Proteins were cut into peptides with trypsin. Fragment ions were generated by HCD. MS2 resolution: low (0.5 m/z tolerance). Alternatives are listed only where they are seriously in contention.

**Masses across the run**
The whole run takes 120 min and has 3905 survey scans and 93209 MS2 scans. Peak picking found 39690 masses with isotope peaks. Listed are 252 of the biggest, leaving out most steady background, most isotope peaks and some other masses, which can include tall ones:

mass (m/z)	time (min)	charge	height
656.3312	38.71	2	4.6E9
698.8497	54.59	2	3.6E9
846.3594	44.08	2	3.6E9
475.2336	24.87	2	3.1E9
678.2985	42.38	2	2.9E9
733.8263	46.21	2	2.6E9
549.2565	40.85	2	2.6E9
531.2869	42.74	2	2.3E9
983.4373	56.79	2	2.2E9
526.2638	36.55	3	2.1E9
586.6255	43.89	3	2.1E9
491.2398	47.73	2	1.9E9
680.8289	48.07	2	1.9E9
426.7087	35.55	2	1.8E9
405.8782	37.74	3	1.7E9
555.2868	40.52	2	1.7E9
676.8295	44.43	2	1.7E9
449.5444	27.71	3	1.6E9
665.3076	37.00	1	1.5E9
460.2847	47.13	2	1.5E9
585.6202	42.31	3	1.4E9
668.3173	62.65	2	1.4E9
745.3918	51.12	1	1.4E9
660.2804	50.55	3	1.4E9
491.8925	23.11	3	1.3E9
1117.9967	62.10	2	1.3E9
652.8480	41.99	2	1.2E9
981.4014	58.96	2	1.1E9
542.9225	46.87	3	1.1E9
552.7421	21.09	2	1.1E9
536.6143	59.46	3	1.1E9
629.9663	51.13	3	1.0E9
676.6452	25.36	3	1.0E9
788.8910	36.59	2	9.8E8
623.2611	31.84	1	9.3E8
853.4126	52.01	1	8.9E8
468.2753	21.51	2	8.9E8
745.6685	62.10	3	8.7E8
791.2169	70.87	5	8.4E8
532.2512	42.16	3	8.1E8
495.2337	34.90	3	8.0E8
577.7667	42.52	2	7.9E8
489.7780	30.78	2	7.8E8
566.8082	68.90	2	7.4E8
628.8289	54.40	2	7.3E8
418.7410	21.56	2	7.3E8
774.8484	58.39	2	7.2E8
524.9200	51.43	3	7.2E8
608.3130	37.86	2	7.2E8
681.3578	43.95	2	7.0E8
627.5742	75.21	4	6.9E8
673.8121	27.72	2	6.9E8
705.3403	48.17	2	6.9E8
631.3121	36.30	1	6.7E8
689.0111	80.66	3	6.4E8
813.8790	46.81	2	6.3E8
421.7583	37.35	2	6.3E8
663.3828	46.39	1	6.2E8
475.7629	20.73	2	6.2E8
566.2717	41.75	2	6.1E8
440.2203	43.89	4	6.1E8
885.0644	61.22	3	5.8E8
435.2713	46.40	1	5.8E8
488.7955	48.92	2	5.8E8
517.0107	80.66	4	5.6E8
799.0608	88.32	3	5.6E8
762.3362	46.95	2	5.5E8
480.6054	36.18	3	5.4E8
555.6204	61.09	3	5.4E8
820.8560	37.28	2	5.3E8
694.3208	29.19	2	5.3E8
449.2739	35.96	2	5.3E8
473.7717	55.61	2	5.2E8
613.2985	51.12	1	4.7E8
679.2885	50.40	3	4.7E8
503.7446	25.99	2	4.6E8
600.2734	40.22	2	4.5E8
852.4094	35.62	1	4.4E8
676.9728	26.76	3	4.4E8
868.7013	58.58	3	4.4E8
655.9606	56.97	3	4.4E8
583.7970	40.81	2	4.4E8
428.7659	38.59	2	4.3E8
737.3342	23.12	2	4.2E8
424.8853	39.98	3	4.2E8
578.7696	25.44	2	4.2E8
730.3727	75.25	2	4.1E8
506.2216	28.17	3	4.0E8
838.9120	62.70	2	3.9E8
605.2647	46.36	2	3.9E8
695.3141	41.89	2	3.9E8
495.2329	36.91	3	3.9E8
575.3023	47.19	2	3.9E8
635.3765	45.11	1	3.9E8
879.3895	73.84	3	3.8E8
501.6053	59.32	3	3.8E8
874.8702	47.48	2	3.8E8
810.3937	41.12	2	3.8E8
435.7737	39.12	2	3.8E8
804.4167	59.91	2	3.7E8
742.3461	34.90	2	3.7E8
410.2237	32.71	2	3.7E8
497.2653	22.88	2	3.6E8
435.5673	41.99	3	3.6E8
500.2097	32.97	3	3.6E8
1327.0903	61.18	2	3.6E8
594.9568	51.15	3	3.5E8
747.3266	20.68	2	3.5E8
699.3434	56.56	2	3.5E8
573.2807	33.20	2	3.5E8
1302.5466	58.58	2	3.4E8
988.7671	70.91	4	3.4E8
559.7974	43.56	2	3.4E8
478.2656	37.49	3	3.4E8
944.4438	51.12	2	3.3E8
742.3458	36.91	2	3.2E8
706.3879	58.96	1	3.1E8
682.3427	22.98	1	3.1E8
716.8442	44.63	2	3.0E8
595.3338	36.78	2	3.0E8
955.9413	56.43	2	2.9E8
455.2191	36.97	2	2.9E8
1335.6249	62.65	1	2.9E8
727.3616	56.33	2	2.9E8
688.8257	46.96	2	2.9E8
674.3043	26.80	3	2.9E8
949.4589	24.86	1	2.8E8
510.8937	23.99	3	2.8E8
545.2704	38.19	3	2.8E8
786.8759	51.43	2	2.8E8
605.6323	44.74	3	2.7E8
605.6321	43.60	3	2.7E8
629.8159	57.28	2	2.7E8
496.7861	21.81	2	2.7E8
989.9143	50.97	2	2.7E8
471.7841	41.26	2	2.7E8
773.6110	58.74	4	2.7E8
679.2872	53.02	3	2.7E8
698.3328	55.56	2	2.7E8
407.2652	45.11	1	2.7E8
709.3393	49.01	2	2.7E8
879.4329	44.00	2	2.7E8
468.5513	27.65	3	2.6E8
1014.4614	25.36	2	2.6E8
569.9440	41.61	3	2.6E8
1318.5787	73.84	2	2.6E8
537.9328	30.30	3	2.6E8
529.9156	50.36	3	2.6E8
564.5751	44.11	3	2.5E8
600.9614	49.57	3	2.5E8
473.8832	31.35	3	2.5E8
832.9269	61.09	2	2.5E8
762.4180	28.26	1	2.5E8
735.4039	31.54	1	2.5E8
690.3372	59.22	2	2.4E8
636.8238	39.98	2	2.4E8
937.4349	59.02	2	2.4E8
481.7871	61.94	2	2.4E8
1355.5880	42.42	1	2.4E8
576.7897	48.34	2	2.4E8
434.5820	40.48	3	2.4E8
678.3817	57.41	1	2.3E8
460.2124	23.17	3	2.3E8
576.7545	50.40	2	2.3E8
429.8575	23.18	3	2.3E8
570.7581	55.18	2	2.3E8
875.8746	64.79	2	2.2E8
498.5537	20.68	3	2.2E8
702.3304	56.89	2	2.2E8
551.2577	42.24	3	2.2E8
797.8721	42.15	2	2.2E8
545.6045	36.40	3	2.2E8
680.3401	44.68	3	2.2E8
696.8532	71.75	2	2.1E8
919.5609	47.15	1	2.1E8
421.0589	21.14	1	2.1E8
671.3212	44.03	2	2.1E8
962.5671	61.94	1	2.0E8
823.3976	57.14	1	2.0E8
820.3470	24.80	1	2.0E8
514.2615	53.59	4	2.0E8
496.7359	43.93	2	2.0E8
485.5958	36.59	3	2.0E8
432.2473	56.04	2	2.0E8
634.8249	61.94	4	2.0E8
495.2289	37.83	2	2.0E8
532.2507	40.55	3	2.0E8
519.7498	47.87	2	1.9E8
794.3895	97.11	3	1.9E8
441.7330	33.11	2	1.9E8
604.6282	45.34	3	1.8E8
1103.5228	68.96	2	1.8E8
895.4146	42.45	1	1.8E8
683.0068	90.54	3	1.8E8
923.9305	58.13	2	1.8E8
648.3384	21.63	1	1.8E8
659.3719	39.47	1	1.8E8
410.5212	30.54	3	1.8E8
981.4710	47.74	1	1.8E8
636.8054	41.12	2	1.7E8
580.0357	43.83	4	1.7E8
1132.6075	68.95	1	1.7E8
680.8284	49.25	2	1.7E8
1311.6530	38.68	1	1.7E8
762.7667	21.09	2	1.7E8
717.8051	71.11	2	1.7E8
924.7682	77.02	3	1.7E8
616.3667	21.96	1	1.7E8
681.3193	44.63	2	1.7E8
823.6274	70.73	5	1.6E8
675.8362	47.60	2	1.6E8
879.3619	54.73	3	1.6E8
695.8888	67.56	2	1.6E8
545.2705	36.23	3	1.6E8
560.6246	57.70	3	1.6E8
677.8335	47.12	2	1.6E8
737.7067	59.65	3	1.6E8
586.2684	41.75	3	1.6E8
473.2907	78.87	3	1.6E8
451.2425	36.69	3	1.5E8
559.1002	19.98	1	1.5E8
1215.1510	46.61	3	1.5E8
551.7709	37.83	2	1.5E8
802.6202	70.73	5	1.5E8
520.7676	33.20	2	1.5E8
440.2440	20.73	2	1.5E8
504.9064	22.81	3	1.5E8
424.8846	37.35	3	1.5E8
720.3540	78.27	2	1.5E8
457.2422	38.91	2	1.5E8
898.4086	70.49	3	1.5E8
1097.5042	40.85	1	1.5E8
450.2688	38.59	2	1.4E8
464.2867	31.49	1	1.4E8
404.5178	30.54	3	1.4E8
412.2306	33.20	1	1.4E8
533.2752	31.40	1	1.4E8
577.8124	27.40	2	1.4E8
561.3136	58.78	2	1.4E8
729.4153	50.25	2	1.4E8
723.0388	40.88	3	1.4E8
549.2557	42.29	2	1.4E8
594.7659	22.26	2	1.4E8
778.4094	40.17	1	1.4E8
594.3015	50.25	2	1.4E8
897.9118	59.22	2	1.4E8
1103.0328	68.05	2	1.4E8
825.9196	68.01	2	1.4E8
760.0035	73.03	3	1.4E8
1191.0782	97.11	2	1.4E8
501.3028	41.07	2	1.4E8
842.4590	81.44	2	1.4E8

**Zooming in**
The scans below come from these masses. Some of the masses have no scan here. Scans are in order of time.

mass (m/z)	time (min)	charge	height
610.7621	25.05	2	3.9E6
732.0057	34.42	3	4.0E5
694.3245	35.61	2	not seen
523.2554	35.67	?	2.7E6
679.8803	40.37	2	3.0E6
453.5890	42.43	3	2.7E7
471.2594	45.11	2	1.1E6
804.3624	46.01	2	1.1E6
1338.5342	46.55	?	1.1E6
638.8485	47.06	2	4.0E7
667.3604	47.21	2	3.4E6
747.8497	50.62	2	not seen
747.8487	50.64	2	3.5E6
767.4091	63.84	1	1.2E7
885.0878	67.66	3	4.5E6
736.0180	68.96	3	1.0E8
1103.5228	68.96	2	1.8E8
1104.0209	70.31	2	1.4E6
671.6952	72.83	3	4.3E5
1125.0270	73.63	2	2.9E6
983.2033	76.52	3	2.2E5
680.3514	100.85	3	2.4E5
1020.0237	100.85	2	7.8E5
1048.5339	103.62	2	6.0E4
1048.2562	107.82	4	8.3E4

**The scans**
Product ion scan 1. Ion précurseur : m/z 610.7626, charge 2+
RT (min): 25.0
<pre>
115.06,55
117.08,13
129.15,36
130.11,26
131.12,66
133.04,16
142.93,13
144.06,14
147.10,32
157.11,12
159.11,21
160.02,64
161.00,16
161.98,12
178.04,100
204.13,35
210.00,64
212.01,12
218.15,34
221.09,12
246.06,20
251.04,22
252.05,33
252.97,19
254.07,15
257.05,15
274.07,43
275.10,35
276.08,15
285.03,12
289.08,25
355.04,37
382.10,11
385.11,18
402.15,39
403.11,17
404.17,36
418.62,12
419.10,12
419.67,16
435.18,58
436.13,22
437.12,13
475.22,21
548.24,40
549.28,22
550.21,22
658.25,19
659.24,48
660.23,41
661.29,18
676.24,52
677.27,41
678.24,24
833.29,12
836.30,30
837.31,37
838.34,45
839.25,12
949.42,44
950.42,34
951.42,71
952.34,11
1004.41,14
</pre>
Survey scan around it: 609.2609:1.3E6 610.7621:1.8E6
Peaks accounted for: y1-18 = 129.15, y1 = 147.10, Imm-W = 159.11, y2 = 218.15, a3 = 246.06, b3 = 274.07, y3 = 404.17, y7 = 833.29, y9 = 1004.41
Ranking:
- TDGNNGEEWAK, very likely, 90%

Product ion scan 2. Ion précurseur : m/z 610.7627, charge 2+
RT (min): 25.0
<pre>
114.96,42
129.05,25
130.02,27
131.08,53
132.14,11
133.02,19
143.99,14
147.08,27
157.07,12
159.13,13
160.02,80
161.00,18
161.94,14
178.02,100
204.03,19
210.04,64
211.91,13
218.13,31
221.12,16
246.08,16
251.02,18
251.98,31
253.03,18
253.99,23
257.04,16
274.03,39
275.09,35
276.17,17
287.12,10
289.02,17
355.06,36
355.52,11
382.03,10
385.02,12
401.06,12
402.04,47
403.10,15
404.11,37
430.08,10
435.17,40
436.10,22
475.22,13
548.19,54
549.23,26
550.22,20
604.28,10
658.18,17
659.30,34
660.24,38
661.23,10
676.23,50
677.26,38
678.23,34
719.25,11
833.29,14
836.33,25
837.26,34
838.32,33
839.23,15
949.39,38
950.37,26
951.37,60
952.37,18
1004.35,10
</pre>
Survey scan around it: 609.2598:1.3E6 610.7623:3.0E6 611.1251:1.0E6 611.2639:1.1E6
Same precursor as scan 1 and at about the same time. The peaks in common include that scan's b3, y1, y2, y3, y7 and y9.
Peaks accounted for: y1-18 = 129.05, y1-17 = 130.02, y1 = 147.08, Imm-W = 159.13, y2 = 218.13, a3 = 246.08, b3 = 274.03, y3 = 404.11, y6 = 719.25, y7 = 833.29, y9 = 1004.35
Ranking:
- TDGNNGEEWAK, very likely, 90%

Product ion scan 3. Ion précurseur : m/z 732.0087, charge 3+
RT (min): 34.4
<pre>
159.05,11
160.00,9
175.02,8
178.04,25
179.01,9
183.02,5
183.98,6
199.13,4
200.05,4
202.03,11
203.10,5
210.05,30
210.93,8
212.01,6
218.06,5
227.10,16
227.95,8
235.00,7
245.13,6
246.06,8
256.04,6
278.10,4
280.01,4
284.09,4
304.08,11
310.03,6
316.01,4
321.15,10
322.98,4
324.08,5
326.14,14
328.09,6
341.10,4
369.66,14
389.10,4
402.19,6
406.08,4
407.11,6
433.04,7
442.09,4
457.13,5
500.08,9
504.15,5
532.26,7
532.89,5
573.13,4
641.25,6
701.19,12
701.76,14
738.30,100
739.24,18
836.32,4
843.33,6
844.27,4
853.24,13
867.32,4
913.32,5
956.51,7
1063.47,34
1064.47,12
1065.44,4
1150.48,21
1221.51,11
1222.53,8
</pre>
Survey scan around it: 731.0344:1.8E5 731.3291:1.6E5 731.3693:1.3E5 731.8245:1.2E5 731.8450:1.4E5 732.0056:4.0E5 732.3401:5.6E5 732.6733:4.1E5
Peaks accounted for: b2 = 159.05, y1 = 175.02, b4(2+) = 202.03, a3 = 218.06, b3 = 246.06, y2 = 304.08, y5(2+) = 321.15, y6(2+) = 369.66, b4 = 402.19, y3 = 433.04, y4 = 504.15, y9(2+) = 532.26, y5 = 641.25, y6 = 738.30, y6 isotope = 739.24, b9 = 843.33, b9 isotope = 844.27, y7 = 853.24, y9 = 1063.47, y9 isotope = 1064.47, y10 = 1150.48, y11 = 1221.51, y11 isotope = 1222.53
Ranking:
- SASRGGPETEASPLDPHAEER picked at isotope +1, near certain, 99%

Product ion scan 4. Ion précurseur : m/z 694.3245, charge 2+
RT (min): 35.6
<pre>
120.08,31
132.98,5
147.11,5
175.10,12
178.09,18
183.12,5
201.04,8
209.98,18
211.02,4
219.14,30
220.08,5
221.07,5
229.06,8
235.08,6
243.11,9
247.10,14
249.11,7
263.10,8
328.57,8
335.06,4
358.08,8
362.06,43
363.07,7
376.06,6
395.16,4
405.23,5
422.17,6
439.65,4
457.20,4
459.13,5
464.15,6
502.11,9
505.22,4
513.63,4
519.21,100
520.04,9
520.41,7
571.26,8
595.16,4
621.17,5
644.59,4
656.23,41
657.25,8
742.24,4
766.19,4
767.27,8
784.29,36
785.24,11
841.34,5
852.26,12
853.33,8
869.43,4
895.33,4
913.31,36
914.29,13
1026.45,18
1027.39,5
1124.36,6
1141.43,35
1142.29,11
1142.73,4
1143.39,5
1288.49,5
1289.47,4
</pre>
Peaks accounted for: Imm-F = 120.08, y1 = 175.10, a2 = 219.14, b2-18 = 229.06, b2 = 247.10, y5(2+) = 328.57, y2 = 335.06, b3 = 362.06, b3 isotope = 363.07, y3 = 422.17, b4-18 = 457.20, y4-17 = 502.11, y8(2+) = 513.63, y4 = 519.21, y4 isotope = 520.04, y9(2+) = 571.26, y5 = 656.23, y5 isotope = 657.25, y6-18 = 766.19, y6-17 = 767.27, y6 = 784.29, y6 isotope = 785.24, a7 = 841.34, b7-17 = 852.26, b7-17 isotope = 853.33, b7 = 869.43, y7-18 = 895.33, y7 = 913.31, y7 isotope = 914.29, y8 = 1026.45, y8 isotope = 1027.39, y9-17 = 1124.36, y9 = 1141.43, y9 isotope = 1142.29, y10 = 1288.49, y10 isotope = 1289.47
Ranking:
- VFDLEQHPSC(cam)R, near certain, 99%

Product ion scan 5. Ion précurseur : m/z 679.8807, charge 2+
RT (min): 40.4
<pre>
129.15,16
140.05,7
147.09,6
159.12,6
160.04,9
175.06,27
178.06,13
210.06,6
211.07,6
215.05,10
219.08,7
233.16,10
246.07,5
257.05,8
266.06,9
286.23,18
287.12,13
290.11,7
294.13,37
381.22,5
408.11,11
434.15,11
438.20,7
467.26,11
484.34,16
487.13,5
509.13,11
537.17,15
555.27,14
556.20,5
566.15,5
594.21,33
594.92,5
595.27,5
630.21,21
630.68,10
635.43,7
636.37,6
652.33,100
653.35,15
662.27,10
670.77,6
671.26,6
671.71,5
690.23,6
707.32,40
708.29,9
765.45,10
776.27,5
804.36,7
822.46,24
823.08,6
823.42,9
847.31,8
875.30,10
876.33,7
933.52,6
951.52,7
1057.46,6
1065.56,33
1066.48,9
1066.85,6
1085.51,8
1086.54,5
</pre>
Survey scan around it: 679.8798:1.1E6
Peaks accounted for: y1 = 175.06, y2-17 = 257.05, a2 = 266.06, b2 = 294.13, b3 = 408.11, y4-17 or y9-18(2+) = 467.26, y4 = 484.34, a4 = 509.13, b4 = 537.17, y5 = 555.27, y5 isotope = 556.20, a5 = 566.15, b5 = 594.21, y11(2+) = 630.21, y6-17 = 635.43, y6 = 652.33, y6 isotope = 653.35, b6-17 = 690.23, b6 = 707.32, b6 isotope = 708.29, y7 = 765.45, b7 = 804.36, y8 = 822.46, b8 = 875.30, b8 isotope = 876.33, y9-18 = 933.52, y9 = 951.52, y10 = 1065.56, y10 isotope = 1066.48, b10 = 1085.51, b10 isotope = 1086.54
Ranking:
- VH(cam)NEGLPAPIVR, likely, 65%
- (cam)-VHNEGLPAPIVR, long shot, 25%
The doubt is over which residue is modified.

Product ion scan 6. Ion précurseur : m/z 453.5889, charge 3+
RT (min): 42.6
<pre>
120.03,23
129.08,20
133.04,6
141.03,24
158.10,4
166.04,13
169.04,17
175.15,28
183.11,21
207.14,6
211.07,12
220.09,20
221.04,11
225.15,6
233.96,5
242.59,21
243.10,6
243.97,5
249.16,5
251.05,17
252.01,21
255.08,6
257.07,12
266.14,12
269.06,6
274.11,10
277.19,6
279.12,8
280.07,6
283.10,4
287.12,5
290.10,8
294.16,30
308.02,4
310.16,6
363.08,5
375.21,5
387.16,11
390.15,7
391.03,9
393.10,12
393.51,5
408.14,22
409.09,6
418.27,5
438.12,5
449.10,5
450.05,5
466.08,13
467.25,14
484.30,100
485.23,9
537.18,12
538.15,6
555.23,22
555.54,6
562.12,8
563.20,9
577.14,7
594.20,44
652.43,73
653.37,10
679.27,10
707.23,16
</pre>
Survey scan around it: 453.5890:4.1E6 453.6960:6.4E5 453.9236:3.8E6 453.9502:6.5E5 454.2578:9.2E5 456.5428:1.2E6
Peaks accounted for: a1 = 129.08, y1 = 175.15, y4(2+) = 242.59, y2-17 = 257.07, a2 = 266.14, y2 = 274.11, b2 = 294.16, y3 = 387.16, b3-18 = 390.15, b3-17 = 391.03, b3 = 408.14, b3 isotope = 409.09, y4-17 or y9-18(2+) = 467.25, y4 = 484.30, y4 isotope = 485.23, b4 = 537.18, b4 isotope = 538.15, y5 = 555.23, b5-17 = 577.14, b5 = 594.20, y6 = 652.43, y6 isotope = 653.37, b6 = 707.23
Ranking:
- (cam)-VHNEGLPAPIVR, toss-up, 50%
- VH(cam)NEGLPAPIVR, long shot, 20%
The doubt is over which residue is modified.

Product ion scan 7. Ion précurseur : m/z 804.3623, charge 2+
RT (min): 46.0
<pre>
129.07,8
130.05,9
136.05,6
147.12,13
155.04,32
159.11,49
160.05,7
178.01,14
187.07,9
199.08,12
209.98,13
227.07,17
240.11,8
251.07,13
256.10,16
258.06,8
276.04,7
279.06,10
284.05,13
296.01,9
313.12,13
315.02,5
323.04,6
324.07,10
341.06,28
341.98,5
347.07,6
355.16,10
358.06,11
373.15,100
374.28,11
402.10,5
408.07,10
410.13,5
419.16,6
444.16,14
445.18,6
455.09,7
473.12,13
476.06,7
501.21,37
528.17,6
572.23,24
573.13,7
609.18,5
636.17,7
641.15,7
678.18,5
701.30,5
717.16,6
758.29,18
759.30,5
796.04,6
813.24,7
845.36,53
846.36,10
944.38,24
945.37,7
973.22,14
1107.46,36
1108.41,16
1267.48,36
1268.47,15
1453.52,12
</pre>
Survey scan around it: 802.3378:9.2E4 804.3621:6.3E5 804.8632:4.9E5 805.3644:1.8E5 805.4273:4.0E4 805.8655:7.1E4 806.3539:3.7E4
Peaks accounted for: y1-18 = 129.07, y1-17 = 130.05, Imm-Y = 136.05, y1 = 147.12, b2 = 155.04, Imm-W = 159.11, y2-18 = 258.06, y2 = 276.04, a3 = 313.12, b3-18 = 323.04, b3-17 = 324.07, b3 = 341.06, y3-18 = 355.16, y3 = 373.15, y3 isotope = 374.28, y4 = 444.16, a4 = 473.12, y5 = 501.21, y6 = 572.23, y6 isotope = 573.13, a5 = 636.17, y7 = 701.30, y8 = 758.29, y8 isotope = 759.30, y9 = 845.36, y9 isotope = 846.36, y10 = 944.38, y10 isotope = 945.37, y11 = 1107.46, y11 isotope = 1108.41, y12 = 1267.48, y12 isotope = 1268.47, y13 = 1453.52
Ranking:
- GPWC(cam)YVSGEAGAPEK, near certain, 99%

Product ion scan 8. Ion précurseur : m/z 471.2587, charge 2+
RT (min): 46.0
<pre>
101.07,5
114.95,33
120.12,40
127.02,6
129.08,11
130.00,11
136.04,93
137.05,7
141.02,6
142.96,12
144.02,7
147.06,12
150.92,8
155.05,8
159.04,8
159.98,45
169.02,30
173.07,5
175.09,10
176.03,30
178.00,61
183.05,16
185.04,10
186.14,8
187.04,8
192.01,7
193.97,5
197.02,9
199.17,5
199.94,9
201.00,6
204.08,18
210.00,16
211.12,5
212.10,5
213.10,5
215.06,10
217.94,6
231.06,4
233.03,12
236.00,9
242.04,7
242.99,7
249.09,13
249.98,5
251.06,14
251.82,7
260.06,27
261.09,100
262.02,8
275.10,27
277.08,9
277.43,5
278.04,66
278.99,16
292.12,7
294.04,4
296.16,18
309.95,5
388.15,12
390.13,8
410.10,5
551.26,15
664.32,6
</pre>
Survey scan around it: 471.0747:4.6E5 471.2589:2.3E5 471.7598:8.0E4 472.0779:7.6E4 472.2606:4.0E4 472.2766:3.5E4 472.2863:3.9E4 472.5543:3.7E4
Peaks accounted for: b2 = 114.95, y1-18 = 129.08, Imm-Y = 136.04, y1 = 147.06, y2 = 204.08, b3-18 = 260.06, y3 = 275.10, b3 = 278.04, y4 = 388.15, y5 = 551.26, y6 = 664.32
Ranking:
- GGYLYIAGK, near certain, 99%

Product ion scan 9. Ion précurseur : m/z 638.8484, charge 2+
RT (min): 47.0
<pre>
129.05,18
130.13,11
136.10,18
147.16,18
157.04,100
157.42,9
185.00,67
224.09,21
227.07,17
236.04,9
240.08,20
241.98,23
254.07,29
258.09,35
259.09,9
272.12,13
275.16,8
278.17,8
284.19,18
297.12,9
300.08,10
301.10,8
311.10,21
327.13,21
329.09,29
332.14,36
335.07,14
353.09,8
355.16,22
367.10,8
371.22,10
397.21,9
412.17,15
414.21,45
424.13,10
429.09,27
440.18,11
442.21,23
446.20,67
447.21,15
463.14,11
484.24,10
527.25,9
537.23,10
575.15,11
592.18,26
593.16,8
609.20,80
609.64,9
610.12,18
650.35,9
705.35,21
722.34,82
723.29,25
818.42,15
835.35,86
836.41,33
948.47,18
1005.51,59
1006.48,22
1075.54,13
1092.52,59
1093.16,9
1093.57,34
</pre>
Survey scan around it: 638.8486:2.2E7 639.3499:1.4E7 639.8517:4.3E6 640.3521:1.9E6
Peaks accounted for: y1-18 = 129.05, Imm-Y = 136.10, y1 = 147.16, a2 = 157.04, b2 = 185.00, b3-18 = 254.07, y2-17 = 258.09, b3 = 272.12, y2 = 275.16, b6(2+) = 278.17, b4-18 = 311.10, b4 = 329.09, y3 = 332.14, a5 = 414.21, b5-18 = 424.13, b5 = 442.21, y4 = 446.20, y4 isotope = 447.21, a6 = 527.25, b6-18 = 537.23, y5-17 = 592.18, y5-17 isotope = 593.16, y5 = 609.20, b7-18 = 650.35, y6-17 = 705.35, y6 = 722.34, y6 isotope = 723.29, y7-17 = 818.42, y7 = 835.35, y7 isotope = 836.41, y8 = 948.47, y9 = 1005.51, y9 isotope = 1006.48, y10-17 = 1075.54, y10 = 1092.52
Ranking:
- SPSGLLLYNGQK, near certain, 99%

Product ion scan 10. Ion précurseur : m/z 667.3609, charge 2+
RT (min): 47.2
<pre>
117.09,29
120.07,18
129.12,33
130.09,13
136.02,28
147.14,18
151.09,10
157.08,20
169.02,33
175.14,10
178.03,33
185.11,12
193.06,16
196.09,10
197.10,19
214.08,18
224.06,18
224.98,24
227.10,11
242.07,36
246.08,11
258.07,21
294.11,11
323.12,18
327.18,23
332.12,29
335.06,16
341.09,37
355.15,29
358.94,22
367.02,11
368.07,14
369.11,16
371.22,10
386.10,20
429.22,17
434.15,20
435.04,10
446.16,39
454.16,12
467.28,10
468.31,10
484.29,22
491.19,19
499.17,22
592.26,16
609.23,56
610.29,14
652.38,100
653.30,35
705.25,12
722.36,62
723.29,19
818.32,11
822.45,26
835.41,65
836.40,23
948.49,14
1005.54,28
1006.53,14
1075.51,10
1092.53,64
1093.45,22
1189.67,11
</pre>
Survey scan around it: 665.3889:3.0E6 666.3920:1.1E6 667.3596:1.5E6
Relative to scan 9, the neutral mass is about 57.03 Da heavier. Shared peaks include that scan's y3, y4, y5, y6, y7, y8, y9 and y10. Shifted by that mass: that scan's b2 to 242.07, b4 to 386.10, b5 to 499.17.
Peaks accounted for: a1 = 117.09, y1-18 = 129.12, Imm-Y = 136.02, y1 = 147.14, a2 = 214.08, b2-18 = 224.06, b2 = 242.07, y2-17 = 258.07, y3 = 332.12, b4-18 = 368.07, b4 = 386.10, y4 = 446.16, b5 = 499.17, y5 = 609.23, y5 isotope = 610.29, y6-17 = 705.25, y6 = 722.36, y6 isotope = 723.29, y7 = 835.41, y7 isotope = 836.40, y8 = 948.49, y9 = 1005.54, y9 isotope = 1006.53, y10-17 = 1075.51, y10 = 1092.53, y10 isotope = 1093.45, y11 = 1189.67
Ranking:
- (cam)-SPSGLLLYNGQK, likely, 65%

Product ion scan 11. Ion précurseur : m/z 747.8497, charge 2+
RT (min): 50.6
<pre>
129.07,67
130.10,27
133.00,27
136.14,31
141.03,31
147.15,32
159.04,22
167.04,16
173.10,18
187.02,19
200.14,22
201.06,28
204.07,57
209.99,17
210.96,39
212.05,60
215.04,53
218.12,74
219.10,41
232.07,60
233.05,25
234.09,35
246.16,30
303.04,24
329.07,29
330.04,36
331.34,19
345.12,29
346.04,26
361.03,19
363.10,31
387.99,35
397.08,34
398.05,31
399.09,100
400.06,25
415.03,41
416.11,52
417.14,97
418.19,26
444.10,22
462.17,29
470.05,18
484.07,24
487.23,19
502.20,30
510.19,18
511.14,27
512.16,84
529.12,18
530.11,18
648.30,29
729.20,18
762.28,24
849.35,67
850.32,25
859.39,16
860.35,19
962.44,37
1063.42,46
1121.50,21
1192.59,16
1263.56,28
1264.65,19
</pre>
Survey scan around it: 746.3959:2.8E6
Peaks accounted for: y1-18 = 129.07, y1 = 147.15, Imm-W = 159.04, a2 = 204.07, b2 = 232.07, y2 = 234.09, b3 = 303.04, y3-18 = 345.12, y3 = 363.10, y4-18 = 444.10, y4 = 462.17, y5 = 648.30, y6 = 762.28, y7 = 849.35, y7 isotope = 850.32, y8 = 962.44, y9 = 1063.42, y10 = 1192.59, y11 = 1263.56, y11 isotope = 1264.65
Ranking:
- AC(cam)AETISNWVESK, near certain, 99%

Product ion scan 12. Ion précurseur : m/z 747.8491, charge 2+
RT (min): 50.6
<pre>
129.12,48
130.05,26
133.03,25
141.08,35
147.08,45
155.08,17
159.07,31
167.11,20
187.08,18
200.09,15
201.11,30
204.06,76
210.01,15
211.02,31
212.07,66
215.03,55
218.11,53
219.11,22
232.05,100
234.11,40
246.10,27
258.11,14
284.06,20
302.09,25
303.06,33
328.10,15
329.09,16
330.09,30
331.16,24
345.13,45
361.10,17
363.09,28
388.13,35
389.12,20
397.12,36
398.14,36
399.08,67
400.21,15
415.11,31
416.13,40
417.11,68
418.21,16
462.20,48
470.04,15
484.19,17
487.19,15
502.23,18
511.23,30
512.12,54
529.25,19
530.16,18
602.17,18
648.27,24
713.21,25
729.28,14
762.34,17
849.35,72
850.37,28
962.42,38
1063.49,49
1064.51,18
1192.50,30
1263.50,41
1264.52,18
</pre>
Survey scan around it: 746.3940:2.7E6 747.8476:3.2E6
The same precursor as scan 11 and at about the same time. The peaks in common include scan 11's y4, y5, y6, y7, y8, y9, y10 and y11.
Peaks accounted for: y1-18 = 129.12, y1 = 147.08, Imm-W = 159.07, a2 = 204.06, b2 = 232.05, y2 = 234.11, b3 = 303.06, y3 = 363.09, y4 = 462.20, y5 = 648.27, y6 = 762.34, y7 = 849.35, y7 isotope = 850.37, y8 = 962.42, y9 = 1063.49, y9 isotope = 1064.51, y10 = 1192.50, y11 = 1263.50, y11 isotope = 1264.52
Ranking:
- AC(cam)AETISNWVESK, near certain, 99%

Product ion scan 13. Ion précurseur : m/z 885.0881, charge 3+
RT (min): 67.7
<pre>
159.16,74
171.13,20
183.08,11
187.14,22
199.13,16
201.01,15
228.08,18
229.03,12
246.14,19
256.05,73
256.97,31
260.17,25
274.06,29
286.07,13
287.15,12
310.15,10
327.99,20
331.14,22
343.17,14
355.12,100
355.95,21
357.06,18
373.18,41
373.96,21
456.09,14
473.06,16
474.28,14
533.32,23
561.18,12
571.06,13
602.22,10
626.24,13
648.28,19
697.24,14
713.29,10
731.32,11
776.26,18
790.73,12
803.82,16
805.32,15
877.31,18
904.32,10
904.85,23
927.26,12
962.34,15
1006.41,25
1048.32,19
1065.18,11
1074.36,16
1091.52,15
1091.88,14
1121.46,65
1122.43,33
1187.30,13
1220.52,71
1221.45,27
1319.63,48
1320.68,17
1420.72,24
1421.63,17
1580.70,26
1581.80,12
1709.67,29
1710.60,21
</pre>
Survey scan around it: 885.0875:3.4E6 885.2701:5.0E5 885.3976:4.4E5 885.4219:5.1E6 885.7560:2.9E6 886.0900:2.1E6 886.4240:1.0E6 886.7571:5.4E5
Peaks accounted for: Imm-W = 159.16, y3(2+) or b3(2+) = 187.14, a2 = 246.14, b2-18 = 256.05, y2 = 260.17, b2 = 274.06, b3-18 or y3-18 = 355.12, y3 or b3 = 373.18, y4 = 533.32, y9(2+) = 561.18, y5 = 648.28, b7-17 = 713.29, y6 = 776.26, y13(2+) = 790.73, y7 = 877.31, y15(2+) = 904.85, y16(2+) = 962.34, y8 = 1006.41, y18(2+) = 1048.32, y19(2+) = 1091.52, y9 = 1121.46, y9 isotope = 1122.43, y10 = 1220.52, y10 isotope = 1221.45, y11 = 1319.63, y11 isotope = 1320.68, y12 = 1420.72, y12 isotope = 1421.63, y13 = 1580.70, y13 isotope = 1581.80, y14 = 1709.67, y14 isotope = 1710.60
Ranking:
- WSVVSNGDVEC(cam)TVVDETKDC(cam)IIK, near certain, 99%

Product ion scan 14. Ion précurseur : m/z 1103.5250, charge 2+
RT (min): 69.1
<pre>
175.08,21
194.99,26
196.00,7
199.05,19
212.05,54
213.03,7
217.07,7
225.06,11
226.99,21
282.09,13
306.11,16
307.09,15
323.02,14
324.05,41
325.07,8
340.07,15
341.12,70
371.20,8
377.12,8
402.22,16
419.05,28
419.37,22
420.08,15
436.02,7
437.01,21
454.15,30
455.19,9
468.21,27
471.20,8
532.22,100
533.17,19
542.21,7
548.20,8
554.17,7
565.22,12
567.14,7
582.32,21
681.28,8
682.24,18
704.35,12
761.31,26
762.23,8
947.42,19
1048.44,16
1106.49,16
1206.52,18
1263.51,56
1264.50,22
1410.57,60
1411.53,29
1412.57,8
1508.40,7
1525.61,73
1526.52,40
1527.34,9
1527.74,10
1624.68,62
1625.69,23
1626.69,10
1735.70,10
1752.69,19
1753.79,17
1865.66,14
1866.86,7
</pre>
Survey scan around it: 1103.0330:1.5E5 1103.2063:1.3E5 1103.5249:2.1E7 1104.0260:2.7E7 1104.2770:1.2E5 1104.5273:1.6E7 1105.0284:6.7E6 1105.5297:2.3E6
Peaks accounted for: y1 = 175.08, b2-17 = 194.99, b2 = 212.05, b3-18 = 323.02, b3-17 = 324.05, b3 = 341.12, y3-17 = 402.22, y3 = 419.05, b4-18 = 436.02, b4-17 = 437.01, b4 = 454.15, b4 isotope = 455.19, y4 = 532.22, y4 isotope = 533.17, a5 = 554.17, b5-17 = 565.22, b5 = 582.32, b6 = 681.28, y6 = 704.35, y7 = 761.31, y7 isotope = 762.23, y9 = 947.42, y10 = 1048.44, y12 = 1206.52, y13 = 1263.51, y13 isotope = 1264.50, y14 = 1410.57, y14 isotope = 1411.53, y15 = 1525.61, y15 isotope = 1526.52, y16 = 1624.68, y16 isotope = 1625.69, y17-17 = 1735.70, y17 = 1752.69, y17 isotope = 1753.79
Ranking:
- NPELQVDFGTGTGEGGDIPFR, near certain, 99%

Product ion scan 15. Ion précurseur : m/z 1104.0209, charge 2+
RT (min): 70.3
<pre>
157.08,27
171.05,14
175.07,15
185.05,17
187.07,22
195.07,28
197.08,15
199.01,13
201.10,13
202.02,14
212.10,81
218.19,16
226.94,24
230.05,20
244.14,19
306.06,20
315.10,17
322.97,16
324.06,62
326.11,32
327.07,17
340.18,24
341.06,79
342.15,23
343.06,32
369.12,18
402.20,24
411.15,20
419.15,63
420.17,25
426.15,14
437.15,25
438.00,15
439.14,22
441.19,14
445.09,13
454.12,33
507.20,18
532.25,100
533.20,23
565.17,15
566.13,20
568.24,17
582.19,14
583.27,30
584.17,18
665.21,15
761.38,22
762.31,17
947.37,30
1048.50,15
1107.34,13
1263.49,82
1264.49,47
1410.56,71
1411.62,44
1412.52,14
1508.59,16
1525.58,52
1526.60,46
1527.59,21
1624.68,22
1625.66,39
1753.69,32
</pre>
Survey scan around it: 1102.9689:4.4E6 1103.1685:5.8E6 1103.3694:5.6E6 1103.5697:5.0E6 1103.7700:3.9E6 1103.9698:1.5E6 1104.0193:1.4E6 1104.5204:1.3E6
Against scan 14, this peptide measures about 0.99 Da heavier. Recurring here: that scan's y4, y7, y9, y10, y13, y14, y15 and y16.
Peaks accounted for: y1-18 = 157.08, y1 = 175.07, b2-17 = 195.07, b2 = 212.10, b3-18 = 322.97, b3-17 = 324.06, b3 = 341.06, y3-17 = 402.20, y3 = 419.15, y3 isotope = 420.17, a4 = 426.15, b4-17 = 437.15, b4 = 454.12, y4 = 532.25, y4 isotope = 533.20, b5-18 = 565.17, b5-17 = 566.13, b5 = 583.27, b6-17 = 665.21, y7 = 761.38, y9 = 947.37, y10 = 1048.50, y13 = 1263.49, y13 isotope = 1264.49, y14 = 1410.56, y14 isotope = 1411.62, y15-17 = 1508.59, y15 = 1525.58, y15 isotope = 1526.60, y16 = 1624.68, y17 = 1753.69
Ranking:
- NPELQ(deam)VDFGTGTGEGGDIPFR, very likely, 90%
- NPELQVDFGTGTGEGGDIPFR picked at isotope +1, long shot, 10%
A deamidated peptide is hard to tell from a heavier isotope of the unmodified one.

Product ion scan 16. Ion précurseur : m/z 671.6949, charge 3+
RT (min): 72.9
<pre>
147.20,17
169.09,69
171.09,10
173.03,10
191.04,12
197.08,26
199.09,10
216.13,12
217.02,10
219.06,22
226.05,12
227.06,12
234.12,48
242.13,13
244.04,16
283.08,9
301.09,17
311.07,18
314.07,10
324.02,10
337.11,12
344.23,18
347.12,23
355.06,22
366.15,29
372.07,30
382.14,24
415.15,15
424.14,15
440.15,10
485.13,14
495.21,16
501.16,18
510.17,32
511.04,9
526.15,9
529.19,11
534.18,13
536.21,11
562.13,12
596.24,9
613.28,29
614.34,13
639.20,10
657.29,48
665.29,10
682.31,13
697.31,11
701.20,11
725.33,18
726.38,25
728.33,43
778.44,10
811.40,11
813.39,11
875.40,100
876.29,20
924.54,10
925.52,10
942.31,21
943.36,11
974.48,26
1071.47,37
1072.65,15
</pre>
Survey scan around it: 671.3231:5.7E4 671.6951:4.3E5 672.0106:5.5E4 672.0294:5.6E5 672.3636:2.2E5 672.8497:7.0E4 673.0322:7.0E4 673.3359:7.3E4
Peaks accounted for: y1 = 147.20, y2 = 234.12, b2 = 242.13, y3 = 347.12, b4 = 485.13, y4 = 510.17, y4 isotope = 511.04, y9(2+) = 536.21, b6-17 = 596.24, b6 = 613.28, b6 isotope = 614.34, y5 = 657.29, b7 = 726.38, y6 = 728.33, b8 = 813.39, y7 = 875.40, y7 isotope = 876.29, y8 = 974.48, y9 = 1071.47, y9 isotope = 1072.65
Ranking:
- LKNEGAISEPVFAFYLSK, likely, 75%
- LKNEGALSEPVFAFYLSK, long shot, 25%
I/L variants: identical fragment masses.

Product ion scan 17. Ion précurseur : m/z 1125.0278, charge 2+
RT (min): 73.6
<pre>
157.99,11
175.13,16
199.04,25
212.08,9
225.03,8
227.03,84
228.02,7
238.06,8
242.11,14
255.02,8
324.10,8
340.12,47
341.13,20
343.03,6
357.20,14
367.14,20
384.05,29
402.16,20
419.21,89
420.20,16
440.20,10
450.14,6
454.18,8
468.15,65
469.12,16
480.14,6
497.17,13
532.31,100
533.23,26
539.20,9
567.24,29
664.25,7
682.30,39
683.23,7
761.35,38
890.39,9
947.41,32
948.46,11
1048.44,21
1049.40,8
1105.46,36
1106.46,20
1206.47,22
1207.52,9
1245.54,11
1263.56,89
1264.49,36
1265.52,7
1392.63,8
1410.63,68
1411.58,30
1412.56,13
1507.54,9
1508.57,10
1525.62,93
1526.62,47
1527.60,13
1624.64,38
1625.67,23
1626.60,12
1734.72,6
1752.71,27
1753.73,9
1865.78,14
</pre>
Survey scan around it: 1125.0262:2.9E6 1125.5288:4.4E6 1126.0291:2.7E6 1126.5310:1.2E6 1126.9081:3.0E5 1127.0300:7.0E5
Against scan 14, the neutral mass is about 43.01 Da heavier. The peaks in common include scan 14's y9, y10, y12, y13, y14, y15, y16 and y17. Moved by the same mass: that scan's b2 to 255.02, b3 to 384.05, b4 to 497.17.
Peaks accounted for: b1 = 157.99, y1 = 175.13, a2 = 227.03, b2-17 = 238.06, b2 = 255.02, b3-17 = 367.14, b3 = 384.05, y3-17 = 402.16, y3 = 419.21, y3 isotope = 420.20, b4-17 = 480.14, b4 = 497.17, y4 = 532.31, y4 isotope = 533.23, y7 = 761.35, y8 = 890.39, y9 = 947.41, y9 isotope = 948.46, y10 = 1048.44, y10 isotope = 1049.40, y11 = 1105.46, y11 isotope = 1106.46, y12 = 1206.47, y12 isotope = 1207.52, y13-18 = 1245.54, y13 = 1263.56, y13 isotope = 1264.49, y14-18 = 1392.63, y14 = 1410.63, y14 isotope = 1411.58, y15-18 = 1507.54, y15-17 = 1508.57, y15 = 1525.62, y15 isotope = 1526.62, y16 = 1624.64, y16 isotope = 1625.67, y17-18 = 1734.72, y17 = 1752.71, y17 isotope = 1753.73, y18 = 1865.78
Ranking:
- (carb)-NPELQVDFGTGTGEGGDIPFR, toss-up, 50%

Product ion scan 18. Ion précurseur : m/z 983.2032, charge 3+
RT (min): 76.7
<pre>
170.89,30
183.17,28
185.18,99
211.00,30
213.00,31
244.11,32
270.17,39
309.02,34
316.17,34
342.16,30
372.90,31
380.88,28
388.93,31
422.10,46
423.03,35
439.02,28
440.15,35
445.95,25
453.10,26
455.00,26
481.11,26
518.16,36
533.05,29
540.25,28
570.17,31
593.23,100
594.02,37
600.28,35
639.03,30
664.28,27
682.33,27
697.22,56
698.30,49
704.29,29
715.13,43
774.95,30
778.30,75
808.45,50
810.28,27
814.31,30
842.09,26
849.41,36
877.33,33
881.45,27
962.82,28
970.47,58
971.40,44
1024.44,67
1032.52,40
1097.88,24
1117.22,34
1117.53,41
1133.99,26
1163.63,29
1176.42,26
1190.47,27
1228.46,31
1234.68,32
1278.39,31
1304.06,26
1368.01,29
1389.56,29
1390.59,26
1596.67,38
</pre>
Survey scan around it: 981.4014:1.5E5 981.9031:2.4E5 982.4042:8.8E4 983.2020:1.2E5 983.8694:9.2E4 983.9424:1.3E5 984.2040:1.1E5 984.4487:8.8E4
Peaks accounted for: a2 = 185.18, b2 = 213.00, b3 = 270.17, y5 = 593.23, y6 = 664.28, b7 = 682.33, y7-17 = 704.29, y8 = 778.30, y9 = 877.33, b18(2+) = 962.82, y10 = 1024.44, y12 = 1234.68, y26(2+) = 1368.01
Ranking:
- VLGESPVPHTVLNLKEPLFVGGAPDFSK, very likely, 90%

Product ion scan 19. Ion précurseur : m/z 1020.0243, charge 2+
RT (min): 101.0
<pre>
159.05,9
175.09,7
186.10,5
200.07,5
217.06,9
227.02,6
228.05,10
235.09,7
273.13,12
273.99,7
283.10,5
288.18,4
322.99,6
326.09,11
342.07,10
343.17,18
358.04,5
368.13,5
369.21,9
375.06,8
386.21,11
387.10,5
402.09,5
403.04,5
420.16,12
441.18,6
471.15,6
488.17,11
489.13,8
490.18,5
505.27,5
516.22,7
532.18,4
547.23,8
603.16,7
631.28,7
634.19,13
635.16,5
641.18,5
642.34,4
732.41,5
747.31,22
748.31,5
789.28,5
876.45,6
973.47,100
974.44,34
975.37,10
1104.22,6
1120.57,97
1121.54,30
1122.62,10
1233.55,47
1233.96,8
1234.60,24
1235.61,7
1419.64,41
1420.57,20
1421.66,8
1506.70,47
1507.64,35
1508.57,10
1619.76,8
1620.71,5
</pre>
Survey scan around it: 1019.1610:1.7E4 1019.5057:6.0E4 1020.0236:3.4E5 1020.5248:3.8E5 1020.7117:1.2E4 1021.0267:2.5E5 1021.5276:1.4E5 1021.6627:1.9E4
Peaks accounted for: Imm-W = 159.05, y1 = 175.09, b2-18 = 217.06, y2-18 = 228.05, b2 = 235.09, b3-18 = 288.18, y3-17 = 326.09, y3 = 343.17, b4-18 = 402.09, b4-17 = 403.04, b4 = 420.16, y4 = 490.18, a5 = 505.27, b5-17 = 516.22, y5 = 547.23, b6-17 = 603.16, y6 = 634.19, y6 isotope = 635.16, y7 = 747.31, y7 isotope = 748.31, b7-17 = 789.28, y8 = 876.45, y9 = 973.47, y9 isotope = 974.44, y10 = 1120.57, y10 isotope = 1121.54, y11 = 1233.55, y12 = 1419.64, y12 isotope = 1420.57, y13 = 1506.70, y13 isotope = 1507.64, y14 = 1619.76, y14 isotope = 1620.71
Ranking:
- FSANLSWLFPELSGFPAR, near certain, 99%

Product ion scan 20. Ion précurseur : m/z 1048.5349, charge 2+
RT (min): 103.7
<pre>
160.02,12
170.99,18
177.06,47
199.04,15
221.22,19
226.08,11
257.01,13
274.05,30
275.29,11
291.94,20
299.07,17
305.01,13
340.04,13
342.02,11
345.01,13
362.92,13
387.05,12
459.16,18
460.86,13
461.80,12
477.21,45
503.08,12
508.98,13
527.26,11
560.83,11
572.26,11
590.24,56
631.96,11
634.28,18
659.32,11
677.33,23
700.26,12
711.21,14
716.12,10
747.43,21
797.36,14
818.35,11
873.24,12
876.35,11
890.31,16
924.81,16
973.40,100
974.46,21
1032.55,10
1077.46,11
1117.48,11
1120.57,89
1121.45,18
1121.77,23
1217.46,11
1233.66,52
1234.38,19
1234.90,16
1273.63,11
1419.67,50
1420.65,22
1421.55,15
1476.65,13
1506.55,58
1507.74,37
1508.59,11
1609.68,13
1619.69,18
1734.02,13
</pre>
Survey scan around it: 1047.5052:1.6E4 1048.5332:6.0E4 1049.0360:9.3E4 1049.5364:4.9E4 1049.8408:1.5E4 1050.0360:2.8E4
Compared with scan 19, the neutral mass is about 57.02 Da heavier. The peaks in common include scan 19's y7, y8, y9, y10, y11, y12, y13 and y14. Shifted by that mass: scan 19's b2 to 291.94, b4 to 477.21.
Peaks accounted for: a1 = 177.06, b2-18 = 274.05, b2 = 291.94, b3-18 = 345.01, b3 = 362.92, b4-18 = 459.16, b4 = 477.21, y10(2+) = 560.83, b5-18 = 572.26, b5 = 590.24, y6 = 634.28, b6-18 = 659.32, b6 = 677.33, y7 = 747.43, y8 = 876.35, y9 = 973.40, y9 isotope = 974.46, y10 = 1120.57, y10 isotope = 1121.45, y11 = 1233.66, y12 = 1419.67, y12 isotope = 1420.65, y13 = 1506.55, y13 isotope = 1507.74, y14 = 1619.69, y15 = 1734.02
Ranking:
- (cam)-FSANLSWLFPELSGFPAR, likely, 70%

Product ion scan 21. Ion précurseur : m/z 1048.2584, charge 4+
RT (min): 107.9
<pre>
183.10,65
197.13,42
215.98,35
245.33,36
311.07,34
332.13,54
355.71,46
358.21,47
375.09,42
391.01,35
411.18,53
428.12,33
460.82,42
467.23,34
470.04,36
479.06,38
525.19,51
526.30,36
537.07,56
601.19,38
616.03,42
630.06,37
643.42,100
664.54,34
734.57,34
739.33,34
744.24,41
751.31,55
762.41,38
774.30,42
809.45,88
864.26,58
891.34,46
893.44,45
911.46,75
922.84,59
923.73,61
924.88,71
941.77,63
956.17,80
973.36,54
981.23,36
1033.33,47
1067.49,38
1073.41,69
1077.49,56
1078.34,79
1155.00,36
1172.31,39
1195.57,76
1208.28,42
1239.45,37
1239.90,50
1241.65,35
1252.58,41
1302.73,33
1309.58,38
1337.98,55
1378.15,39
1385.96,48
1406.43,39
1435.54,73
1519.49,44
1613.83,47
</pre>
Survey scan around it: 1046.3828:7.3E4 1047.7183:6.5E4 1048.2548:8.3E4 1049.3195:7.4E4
Peaks accounted for: no assignments
Ranking: not identified

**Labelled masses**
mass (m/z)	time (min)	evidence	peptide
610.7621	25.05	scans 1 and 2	TDGNNGEEWAK
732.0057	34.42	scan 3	SASRGGPETEASPLDPHAEER picked at isotope +1
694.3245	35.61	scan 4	VFDLEQHPSC(cam)R
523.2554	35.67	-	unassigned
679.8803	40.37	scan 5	VH(cam)NEGLPAPIVR (site uncertain)
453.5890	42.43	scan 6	(cam)-VHNEGLPAPIVR (uncertain)
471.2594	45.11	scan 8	GGYLYIAGK
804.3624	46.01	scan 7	GPWC(cam)YVSGEAGAPEK
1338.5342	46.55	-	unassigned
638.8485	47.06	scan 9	SPSGLLLYNGQK
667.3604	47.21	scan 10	(cam)-SPSGLLLYNGQK (uncertain)
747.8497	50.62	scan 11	AC(cam)AETISNWVESK
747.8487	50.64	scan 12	AC(cam)AETISNWVESK
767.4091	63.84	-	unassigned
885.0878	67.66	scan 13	WSVVSNGDVEC(cam)TVVDETKDC(cam)IIK
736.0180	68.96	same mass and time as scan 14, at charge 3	NPELQVDFGTGTGEGGDIPFR
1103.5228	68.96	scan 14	NPELQVDFGTGTGEGGDIPFR
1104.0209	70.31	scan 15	NPELQ(deam)VDFGTGTGEGGDIPFR
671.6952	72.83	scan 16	LKNEGAISEPVFAFYLSK (I or L uncertain)
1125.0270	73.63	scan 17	(carb)-NPELQVDFGTGTGEGGDIPFR (uncertain)
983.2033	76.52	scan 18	VLGESPVPHTVLNLKEPLFVGGAPDFSK
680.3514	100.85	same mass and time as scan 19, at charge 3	FSANLSWLFPELSGFPAR
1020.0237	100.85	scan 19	FSANLSWLFPELSGFPAR
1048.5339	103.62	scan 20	(cam)-FSANLSWLFPELSGFPAR (uncertain)
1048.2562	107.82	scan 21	unassigned